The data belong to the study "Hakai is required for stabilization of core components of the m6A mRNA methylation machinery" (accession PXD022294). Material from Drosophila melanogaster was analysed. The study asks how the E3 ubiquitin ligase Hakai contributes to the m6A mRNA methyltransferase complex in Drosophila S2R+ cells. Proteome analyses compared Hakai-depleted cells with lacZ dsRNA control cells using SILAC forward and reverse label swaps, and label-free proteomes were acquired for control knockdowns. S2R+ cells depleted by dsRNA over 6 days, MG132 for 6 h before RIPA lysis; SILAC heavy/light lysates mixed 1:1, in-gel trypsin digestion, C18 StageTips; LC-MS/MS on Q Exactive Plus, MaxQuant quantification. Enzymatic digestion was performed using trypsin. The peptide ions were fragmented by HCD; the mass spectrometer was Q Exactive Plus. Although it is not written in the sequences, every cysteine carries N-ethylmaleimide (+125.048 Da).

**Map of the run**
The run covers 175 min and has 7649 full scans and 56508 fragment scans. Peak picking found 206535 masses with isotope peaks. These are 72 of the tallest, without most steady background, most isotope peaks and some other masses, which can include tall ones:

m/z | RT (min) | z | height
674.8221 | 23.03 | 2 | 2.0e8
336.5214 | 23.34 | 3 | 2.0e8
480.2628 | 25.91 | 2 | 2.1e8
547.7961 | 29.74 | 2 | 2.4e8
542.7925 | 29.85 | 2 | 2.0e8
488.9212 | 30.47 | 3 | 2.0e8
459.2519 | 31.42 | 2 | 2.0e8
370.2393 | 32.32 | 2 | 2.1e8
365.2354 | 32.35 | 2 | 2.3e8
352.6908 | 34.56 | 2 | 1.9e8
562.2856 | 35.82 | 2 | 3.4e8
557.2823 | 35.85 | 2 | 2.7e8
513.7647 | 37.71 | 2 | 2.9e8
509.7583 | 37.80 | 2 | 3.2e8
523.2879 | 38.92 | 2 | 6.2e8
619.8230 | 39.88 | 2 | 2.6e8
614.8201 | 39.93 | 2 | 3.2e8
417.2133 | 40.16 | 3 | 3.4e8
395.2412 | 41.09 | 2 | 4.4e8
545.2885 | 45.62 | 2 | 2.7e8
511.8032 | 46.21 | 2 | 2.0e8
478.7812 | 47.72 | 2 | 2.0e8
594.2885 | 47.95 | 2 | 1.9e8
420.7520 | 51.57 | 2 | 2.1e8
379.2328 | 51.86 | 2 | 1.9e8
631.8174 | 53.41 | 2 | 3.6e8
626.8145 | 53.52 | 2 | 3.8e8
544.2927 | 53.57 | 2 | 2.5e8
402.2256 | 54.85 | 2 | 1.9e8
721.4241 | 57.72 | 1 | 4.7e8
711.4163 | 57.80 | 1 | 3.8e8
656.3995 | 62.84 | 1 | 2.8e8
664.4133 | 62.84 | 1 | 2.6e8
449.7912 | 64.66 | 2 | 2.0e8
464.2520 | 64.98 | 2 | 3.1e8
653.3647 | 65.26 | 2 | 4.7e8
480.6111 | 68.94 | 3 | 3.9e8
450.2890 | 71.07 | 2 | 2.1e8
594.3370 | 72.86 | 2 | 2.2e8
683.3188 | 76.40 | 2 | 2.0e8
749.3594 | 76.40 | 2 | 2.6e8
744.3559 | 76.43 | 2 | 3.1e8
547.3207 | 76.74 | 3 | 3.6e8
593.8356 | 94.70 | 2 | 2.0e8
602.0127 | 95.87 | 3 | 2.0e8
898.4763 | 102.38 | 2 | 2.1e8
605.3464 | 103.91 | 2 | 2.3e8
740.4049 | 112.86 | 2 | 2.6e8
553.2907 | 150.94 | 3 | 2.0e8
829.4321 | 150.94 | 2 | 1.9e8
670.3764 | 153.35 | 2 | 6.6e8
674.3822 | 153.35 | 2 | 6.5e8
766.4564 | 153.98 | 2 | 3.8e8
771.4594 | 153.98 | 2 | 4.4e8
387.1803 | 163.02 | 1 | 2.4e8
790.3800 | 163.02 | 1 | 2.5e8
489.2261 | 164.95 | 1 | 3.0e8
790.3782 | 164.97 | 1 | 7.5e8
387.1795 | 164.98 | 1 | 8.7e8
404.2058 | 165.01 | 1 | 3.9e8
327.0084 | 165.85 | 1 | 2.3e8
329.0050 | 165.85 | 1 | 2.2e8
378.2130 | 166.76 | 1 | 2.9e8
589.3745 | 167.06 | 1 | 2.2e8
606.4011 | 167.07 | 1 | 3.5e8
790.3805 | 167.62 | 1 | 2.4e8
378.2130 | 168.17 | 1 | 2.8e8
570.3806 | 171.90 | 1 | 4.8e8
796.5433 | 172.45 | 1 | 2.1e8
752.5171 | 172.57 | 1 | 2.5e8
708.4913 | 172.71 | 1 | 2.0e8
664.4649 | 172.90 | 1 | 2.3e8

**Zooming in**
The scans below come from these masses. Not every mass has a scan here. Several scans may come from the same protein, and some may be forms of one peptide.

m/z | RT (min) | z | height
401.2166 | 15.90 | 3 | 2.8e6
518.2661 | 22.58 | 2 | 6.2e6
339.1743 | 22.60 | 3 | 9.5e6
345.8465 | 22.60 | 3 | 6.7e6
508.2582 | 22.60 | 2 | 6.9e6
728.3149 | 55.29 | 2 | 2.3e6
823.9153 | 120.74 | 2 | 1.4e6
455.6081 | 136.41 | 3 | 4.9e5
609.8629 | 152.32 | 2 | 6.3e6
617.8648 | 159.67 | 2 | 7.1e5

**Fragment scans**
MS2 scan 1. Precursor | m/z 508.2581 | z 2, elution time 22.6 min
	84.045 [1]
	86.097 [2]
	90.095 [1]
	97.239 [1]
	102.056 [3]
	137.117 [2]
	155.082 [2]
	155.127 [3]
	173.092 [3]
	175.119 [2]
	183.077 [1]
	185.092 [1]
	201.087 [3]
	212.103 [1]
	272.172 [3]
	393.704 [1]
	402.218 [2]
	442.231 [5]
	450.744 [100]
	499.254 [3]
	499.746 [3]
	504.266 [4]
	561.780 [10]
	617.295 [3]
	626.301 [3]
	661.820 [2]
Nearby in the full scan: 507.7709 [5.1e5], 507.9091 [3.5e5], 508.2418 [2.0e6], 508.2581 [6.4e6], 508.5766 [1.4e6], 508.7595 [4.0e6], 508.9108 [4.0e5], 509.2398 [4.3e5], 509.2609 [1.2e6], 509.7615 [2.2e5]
Fragment annotation: 175.12 (y1), 185.09 (a2), 212.10 (int PN), 272.17 (y2), 393.70 (y6-NH3 2+), 402.22 (y6 2+), 442.23 (y7-NH3 2+), 450.74 (y7 2+), 499.25 (precursor-H2O 2+), 499.75 (precursor-NH3 2+)
Proposed peptides:
1. DPNNFRPR (confidence 0.90)

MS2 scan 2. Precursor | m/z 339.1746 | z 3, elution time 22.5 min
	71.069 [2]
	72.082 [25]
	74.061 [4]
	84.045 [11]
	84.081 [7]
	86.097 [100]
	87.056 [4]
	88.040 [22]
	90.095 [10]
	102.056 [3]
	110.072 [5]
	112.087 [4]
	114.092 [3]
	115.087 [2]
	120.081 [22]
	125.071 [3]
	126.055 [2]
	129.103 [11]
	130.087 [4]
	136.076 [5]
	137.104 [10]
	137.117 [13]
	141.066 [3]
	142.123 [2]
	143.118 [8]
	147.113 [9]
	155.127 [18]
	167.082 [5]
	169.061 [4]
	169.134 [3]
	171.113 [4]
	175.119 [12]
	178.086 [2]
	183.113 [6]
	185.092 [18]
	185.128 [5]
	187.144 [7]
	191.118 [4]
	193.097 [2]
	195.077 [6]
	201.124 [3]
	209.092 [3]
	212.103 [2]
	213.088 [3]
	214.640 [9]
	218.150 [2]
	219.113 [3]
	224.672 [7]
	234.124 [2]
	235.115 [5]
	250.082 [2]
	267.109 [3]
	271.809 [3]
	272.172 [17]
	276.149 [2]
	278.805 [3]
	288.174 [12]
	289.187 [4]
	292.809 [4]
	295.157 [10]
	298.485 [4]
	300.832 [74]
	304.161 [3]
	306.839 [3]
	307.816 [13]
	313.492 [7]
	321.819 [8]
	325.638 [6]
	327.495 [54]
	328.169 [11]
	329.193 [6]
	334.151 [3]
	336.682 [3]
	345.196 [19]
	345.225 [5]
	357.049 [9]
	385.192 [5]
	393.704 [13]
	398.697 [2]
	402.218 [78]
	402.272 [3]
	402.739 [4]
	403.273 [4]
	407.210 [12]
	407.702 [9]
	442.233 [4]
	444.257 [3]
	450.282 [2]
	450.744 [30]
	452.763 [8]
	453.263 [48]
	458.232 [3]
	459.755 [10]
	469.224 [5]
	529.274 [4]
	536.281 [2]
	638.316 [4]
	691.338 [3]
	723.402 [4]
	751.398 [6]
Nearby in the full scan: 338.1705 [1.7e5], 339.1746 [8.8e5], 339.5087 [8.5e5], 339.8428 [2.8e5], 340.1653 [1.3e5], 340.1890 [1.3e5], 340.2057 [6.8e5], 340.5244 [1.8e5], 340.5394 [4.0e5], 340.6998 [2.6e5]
The same neutral mass as scan 1, in a different charge state and at about the same time. Shared peaks include that scan's y1, y2, y6 2+ and y7 2+.
Fragment annotation: 87.06 (imm N), 88.04 (a1), 112.09 (imm R-NH3), 120.08 (imm F), 175.12 (y1), 185.09 (a2), 195.08 (b2-H2O), 213.09 (b2), 214.64 (y3 2+), 272.17 (y2), 288.17 (y4 2+), 300.83 (y7 3+), 336.68 (y5-NH3 2+), 345.20 (y5 2+), 393.70 (y6-NH3 2+), 402.22 (y6 2+), 442.23 (y7-NH3 2+), 450.74 (y7 2+)
Proposed peptides:
1. DPNNFRPR (confidence 0.99)

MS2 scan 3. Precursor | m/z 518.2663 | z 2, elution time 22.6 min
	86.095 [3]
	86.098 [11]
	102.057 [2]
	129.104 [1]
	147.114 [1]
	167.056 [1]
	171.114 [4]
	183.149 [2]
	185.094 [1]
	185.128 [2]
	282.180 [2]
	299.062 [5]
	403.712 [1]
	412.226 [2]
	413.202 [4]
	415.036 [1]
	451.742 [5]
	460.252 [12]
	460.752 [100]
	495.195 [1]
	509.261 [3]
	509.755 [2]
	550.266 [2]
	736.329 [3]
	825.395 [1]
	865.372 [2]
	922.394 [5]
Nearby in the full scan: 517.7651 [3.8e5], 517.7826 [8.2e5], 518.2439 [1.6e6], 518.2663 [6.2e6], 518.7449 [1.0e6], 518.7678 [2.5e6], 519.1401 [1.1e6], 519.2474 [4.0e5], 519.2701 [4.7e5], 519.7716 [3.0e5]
Fragment annotation: 185.09 (a2), 185.13 (y1), 282.18 (y2), 403.71 (y6-NH3 2+), 412.23 (y6 2+), 460.75 (y7 2+), 509.26 (precursor-H2O 2+), 509.76 (precursor-NH3 2+), 736.33 (b6-H2O)
Proposed peptides:
1. DPNNFR[Label:13C(6)15N(4)]PR[Label:13C(6)15N(4)] (confidence 0.90)

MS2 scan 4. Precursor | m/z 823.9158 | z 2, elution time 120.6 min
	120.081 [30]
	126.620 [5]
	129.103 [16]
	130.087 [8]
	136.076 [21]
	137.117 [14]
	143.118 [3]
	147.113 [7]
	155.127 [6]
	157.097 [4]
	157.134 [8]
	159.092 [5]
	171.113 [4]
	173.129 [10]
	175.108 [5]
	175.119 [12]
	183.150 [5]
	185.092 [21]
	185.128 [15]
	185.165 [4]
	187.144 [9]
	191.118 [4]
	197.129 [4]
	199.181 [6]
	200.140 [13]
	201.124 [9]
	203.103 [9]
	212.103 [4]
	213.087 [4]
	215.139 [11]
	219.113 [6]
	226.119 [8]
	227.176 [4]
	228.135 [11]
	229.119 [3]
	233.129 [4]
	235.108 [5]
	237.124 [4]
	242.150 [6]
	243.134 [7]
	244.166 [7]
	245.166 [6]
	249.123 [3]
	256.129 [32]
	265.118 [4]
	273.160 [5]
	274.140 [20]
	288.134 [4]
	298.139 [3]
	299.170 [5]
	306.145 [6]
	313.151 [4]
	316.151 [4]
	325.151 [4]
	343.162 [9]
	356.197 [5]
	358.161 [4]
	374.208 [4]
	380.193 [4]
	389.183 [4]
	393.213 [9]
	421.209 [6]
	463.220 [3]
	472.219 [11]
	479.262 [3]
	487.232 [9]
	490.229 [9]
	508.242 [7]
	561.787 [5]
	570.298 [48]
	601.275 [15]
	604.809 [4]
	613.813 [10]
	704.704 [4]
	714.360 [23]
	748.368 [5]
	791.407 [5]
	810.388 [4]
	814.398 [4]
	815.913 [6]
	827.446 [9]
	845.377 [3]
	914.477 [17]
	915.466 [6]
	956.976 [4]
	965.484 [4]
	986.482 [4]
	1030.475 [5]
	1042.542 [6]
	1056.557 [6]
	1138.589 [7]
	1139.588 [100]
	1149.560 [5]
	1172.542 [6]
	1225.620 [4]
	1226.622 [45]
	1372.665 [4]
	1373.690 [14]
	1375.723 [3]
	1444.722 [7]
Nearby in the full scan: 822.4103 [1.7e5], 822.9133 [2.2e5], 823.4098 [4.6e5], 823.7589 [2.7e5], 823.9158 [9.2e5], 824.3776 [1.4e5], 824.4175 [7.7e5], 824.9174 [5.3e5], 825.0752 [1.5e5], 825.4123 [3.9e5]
Fragment annotation: 120.08 (imm F), 173.13 (int SL-CO), 175.11 (a2), 185.09 (b2-H2O), 185.13 (y1), 191.12 (int AF-CO), 199.18 (int LL-CO), 200.14 (int LN-CO), 201.12 (int SL), 203.10 (b2), 219.11 (int AF), 226.12 (int PQ), 227.18 (int LL), 228.14 (int LN), 235.11 (int FS), 256.13 (b3-H2O), 274.14 (b3), 288.13 (int AFS-H2O), 299.17 (y2), 306.15 (int AFS), 313.15 (int SPQ), 393.21 (a4), 421.21 (b4), 487.23 (y4), 490.23 (b5-H2O), 508.24 (b5), 561.79 (y10-NH3 2+), 570.30 (y10 2+), 601.28 (y5), 604.81 (y11-H2O 2+), 613.81 (y11 2+), 714.36 (y6), 827.45 (y7), 914.48 (y8), 915.47 (b9-H2O), 1042.54 (y9), 1139.59 (y10), 1226.62 (y11), 1373.69 (y12), 1444.72 (y13)
Proposed peptides:
1. TTAFSPQSLLNGMNR[Label:13C(6)15N(4)] (confidence 0.99)

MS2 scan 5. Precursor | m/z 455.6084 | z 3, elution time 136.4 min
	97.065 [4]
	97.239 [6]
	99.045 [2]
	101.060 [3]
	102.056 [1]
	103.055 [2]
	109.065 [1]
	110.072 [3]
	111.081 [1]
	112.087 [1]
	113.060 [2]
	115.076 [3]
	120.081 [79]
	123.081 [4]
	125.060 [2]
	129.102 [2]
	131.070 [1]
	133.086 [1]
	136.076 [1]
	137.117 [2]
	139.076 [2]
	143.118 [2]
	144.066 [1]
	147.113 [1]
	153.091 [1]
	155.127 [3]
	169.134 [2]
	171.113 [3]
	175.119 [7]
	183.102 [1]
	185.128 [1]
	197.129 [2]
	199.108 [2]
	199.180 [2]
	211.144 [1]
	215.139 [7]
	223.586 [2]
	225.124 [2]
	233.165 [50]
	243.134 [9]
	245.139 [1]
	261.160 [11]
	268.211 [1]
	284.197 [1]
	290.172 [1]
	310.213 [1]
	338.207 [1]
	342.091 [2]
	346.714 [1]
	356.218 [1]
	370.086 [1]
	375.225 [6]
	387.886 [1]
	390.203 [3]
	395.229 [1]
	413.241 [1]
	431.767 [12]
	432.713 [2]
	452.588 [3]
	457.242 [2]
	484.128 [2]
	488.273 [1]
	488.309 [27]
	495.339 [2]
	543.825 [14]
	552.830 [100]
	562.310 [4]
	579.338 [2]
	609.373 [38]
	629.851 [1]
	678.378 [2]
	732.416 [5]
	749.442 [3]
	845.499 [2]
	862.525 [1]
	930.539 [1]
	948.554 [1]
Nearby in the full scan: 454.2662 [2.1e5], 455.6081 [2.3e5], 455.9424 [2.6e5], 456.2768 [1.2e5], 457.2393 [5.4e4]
Fragment annotation: 102.06 (imm E), 112.09 (imm R-NH3), 120.08 (imm F), 143.12 (int LG-CO), 171.11 (int LG), 175.12 (y1), 197.13 (int IT-H2O), 215.14 (int IT), 225.12 (int LE-H2O), 233.17 (a2), 243.13 (int LE), 261.16 (b2), 284.20 (int LLG), 290.17 (y4 2+), 338.21 (int LEL-H2O), 346.71 (y5 2+), 356.22 (int LEL), 375.23 (y6 2+), 390.20 (b3), 413.24 (int ELLG), 431.77 (y7 2+), 488.31 (y8 2+), 543.83 (y9-H2O 2+), 552.83 (y9 2+), 562.31 (y4-NH3), 579.34 (y4), 609.37 (y10 2+), 732.42 (y6-NH3), 749.44 (y6), 845.50 (y7-NH3), 862.53 (y7)
Proposed peptides:
1. FLELLGITFRR (confidence 0.99)

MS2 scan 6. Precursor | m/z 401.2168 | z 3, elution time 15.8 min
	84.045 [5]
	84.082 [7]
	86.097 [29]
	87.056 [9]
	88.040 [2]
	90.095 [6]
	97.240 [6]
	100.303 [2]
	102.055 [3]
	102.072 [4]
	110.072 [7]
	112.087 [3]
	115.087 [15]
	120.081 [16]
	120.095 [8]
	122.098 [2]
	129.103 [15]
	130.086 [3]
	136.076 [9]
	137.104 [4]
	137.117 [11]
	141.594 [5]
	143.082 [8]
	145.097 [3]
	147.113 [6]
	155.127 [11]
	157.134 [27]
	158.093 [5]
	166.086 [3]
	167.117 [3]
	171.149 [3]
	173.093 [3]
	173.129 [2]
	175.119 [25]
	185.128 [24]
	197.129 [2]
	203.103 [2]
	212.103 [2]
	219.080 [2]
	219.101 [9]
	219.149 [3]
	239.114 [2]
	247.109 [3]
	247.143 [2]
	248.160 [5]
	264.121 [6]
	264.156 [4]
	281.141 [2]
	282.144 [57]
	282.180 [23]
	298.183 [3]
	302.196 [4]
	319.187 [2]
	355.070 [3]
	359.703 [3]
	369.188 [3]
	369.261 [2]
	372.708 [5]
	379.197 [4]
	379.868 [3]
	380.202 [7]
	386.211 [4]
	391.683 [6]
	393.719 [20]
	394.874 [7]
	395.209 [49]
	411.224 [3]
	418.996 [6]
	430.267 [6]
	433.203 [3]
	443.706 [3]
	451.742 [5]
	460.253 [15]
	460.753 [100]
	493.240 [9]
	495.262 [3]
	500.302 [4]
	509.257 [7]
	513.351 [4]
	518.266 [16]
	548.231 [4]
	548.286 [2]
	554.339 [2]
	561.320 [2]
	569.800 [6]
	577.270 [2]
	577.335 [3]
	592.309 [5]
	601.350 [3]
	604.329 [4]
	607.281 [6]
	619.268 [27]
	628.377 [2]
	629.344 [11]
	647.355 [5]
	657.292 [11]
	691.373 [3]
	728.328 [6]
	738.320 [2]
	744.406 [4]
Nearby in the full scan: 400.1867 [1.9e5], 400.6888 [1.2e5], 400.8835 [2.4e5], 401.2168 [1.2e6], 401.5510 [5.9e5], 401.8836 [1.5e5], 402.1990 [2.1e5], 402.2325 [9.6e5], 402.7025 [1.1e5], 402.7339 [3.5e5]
Relative to scan 3, the neutral mass is about 166.11 Da heavier. Shared peaks include that scan's y1, y2 and y7 2+.
Fragment annotation: 87.06 (imm N), 88.04 (imm D), 120.08 (imm F), 141.59 (y2 2+), 167.12 (y1-H2O), 185.13 (y1), 282.14 (b2), 282.18 (y2), 298.18 (y4 2+), 379.20 (b3), 395.21 (precursor-H2O 3+), 460.75 (y7 2+), 493.24 (b4), 509.26 (b8 2+), 518.27 (y8 2+), 607.28 (b5)
Proposed peptides:
1. R[Label:13C(6)15N(4)]DPNNFR[Label:13C(6)15N(4)]PR[Label:13C(6)15N(4)] (confidence 0.98)

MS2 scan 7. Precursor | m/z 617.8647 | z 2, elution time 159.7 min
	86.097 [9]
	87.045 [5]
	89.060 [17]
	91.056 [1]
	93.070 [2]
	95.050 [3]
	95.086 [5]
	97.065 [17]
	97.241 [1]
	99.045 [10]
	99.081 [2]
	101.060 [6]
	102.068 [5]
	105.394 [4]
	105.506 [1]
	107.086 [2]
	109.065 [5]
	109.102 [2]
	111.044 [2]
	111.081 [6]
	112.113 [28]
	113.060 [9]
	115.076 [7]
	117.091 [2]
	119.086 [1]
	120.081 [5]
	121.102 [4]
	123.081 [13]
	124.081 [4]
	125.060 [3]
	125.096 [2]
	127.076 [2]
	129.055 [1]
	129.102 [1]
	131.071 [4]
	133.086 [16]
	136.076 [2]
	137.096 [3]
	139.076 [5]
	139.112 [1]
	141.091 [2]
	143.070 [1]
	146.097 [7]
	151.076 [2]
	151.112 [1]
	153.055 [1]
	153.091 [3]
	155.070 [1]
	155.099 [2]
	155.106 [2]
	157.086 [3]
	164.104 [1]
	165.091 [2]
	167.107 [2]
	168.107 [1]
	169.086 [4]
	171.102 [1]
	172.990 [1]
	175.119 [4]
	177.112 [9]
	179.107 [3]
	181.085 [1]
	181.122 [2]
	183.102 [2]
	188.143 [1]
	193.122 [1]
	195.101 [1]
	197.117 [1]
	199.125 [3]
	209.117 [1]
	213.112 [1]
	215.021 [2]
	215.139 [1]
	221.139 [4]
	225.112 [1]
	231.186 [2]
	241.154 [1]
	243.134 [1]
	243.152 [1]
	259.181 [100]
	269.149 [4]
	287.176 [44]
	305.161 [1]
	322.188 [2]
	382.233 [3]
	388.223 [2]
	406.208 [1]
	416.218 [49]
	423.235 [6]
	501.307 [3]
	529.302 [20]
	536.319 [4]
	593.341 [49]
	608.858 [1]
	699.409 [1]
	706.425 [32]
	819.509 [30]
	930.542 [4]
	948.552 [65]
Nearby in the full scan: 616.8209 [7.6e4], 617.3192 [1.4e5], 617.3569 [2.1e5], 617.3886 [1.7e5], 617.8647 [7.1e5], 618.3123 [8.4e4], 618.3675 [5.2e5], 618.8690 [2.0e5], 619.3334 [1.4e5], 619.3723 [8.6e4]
Fragment annotation: 86.10 (imm L/I), 120.08 (imm F), 146.10 (a1), 175.12 (y1), 215.14 (int IT), 243.13 (int LE), 259.18 (a2), 287.18 (b2), 305.16 (y2-NH3), 322.19 (y2), 388.22 (a3), 406.21 (y3-NH3), 416.22 (b3), 423.24 (y3), 501.31 (a4), 529.30 (b4), 536.32 (y4), 593.34 (y5), 608.86 (precursor-H2O 2+), 699.41 (b6), 706.43 (y6), 819.51 (y7), 930.54 (y8-H2O), 948.55 (y8)
Proposed peptides:
1. [Delta:H(2)C(2)]-FLELLGITFR (confidence 0.85)
2. something unlisted (confidence 0.15)

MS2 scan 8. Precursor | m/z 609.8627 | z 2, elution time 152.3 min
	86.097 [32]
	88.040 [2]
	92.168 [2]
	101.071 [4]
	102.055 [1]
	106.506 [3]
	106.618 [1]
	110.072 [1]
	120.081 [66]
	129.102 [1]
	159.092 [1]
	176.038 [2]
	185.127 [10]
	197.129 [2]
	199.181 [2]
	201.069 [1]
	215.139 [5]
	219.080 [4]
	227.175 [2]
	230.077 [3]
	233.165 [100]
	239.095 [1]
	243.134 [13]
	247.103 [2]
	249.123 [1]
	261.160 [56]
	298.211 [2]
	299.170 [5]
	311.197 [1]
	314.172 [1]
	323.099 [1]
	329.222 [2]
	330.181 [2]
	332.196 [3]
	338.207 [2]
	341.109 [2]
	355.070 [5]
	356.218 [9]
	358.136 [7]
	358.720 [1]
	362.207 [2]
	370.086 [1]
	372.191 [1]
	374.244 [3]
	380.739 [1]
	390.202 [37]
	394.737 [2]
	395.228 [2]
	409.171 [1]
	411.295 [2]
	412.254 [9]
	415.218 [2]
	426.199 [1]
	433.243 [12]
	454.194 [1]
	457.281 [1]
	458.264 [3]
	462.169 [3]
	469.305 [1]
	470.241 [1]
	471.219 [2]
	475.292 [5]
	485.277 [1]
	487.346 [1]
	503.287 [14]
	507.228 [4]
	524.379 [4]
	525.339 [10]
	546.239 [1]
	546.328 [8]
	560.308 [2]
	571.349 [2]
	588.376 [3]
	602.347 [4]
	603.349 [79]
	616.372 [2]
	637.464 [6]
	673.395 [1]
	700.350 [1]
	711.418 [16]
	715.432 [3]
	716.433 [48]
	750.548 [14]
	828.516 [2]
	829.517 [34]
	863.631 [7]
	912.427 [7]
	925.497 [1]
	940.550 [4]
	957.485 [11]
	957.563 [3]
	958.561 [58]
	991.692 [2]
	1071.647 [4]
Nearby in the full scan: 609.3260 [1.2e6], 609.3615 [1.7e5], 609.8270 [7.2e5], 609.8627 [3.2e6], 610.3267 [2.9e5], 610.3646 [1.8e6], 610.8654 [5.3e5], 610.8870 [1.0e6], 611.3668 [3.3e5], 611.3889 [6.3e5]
Against scan 5, the neutral mass is about 146.09 Da lighter. Recurring here: scan 5's b2 and b3. Shifted by that mass, divided by the ion's charge: scan 5's y4 to 433.24 (y3 here), y6 to 603.35 (y5 here), y7 to 716.43 (y6 here), y7 2+ to 358.72 (y6 2+ here).
Fragment annotation: 86.10 (imm L/I), 102.06 (imm E), 120.08 (imm F), 185.13 (y1), 197.13 (int IT-H2O), 199.18 (int LL-CO), 215.14 (int IT), 227.18 (int LL), 233.17 (a2), 243.13 (int LE), 249.12 (int TF), 261.16 (b2), 332.20 (y2), 338.21 (int LEL-H2O), 356.22 (int LEL), 358.72 (y6 2+), 362.21 (a3), 372.19 (b3-H2O), 390.20 (b3), 433.24 (y3), 469.31 (int LELL), 475.29 (a4), 485.28 (b4-H2O), 503.29 (b4), 546.33 (y4), 588.38 (a5), 603.35 (y5), 616.37 (b5), 673.40 (b6), 716.43 (y6), 829.52 (y7), 940.55 (y8-H2O), 958.56 (y8), 1071.65 (y9)
Proposed peptides:
1. FLELLGITFR[Label:13C(6)15N(4)] (confidence 0.99)

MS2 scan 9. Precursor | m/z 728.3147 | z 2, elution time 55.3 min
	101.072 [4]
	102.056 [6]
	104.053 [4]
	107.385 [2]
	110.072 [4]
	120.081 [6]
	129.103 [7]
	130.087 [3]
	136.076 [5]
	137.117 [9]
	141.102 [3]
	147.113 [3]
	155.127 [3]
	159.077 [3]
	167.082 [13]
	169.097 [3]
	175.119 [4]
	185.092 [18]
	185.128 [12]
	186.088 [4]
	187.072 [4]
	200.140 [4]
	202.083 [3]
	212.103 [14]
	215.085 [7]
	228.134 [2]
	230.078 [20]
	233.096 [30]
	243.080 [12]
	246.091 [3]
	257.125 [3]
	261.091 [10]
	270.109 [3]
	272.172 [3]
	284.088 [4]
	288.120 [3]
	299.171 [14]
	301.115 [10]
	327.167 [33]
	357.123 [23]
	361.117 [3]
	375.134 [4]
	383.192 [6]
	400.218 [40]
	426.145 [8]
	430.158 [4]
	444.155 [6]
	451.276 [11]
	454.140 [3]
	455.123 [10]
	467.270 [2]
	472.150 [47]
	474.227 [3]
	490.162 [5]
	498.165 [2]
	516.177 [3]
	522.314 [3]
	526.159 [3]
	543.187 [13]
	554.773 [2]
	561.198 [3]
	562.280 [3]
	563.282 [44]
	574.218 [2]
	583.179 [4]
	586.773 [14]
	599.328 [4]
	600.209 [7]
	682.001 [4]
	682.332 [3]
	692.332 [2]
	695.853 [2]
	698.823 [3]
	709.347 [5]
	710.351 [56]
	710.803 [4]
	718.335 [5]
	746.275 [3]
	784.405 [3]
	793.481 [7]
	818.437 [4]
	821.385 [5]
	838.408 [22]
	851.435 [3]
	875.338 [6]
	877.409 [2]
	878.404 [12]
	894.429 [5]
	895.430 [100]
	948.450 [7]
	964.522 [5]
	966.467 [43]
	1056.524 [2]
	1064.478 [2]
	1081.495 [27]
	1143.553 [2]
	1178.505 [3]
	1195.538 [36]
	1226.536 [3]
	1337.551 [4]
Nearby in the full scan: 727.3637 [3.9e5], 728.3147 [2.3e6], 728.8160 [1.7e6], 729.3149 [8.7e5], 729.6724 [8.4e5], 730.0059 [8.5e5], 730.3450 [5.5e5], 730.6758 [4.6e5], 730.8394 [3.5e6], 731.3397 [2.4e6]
Fragment annotation: none made
Proposed peptides: no confident match

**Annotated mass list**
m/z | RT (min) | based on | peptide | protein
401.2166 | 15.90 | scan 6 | R[Label:13C(6)15N(4)]DPNNFR[Label:13C(6)15N(4)]PR[Label:13C(6)15N(4)] | pix
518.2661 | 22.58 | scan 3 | DPNNFR[Label:13C(6)15N(4)]PR[Label:13C(6)15N(4)] | pix
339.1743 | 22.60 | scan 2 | DPNNFRPR | pix
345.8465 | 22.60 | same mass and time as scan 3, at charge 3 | DPNNFR[Label:13C(6)15N(4)]PR[Label:13C(6)15N(4)] | pix
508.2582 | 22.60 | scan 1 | DPNNFRPR | pix
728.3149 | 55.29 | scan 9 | no label | -
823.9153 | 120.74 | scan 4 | TTAFSPQSLLNGMNR[Label:13C(6)15N(4)] | pix
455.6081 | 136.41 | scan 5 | FLELLGITFRR | pix
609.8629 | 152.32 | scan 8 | FLELLGITFR[Label:13C(6)15N(4)] | pix
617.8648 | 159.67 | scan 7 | [Delta:H(2)C(2)]-FLELLGITFR | pix

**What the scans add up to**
- Scans 1, 2, 3, 4, 5, 6, 7 and 8: 5 peptides of Protein Pixie (pix, Q9VSS1). These scans cover residues 551-584 of its 611 residues.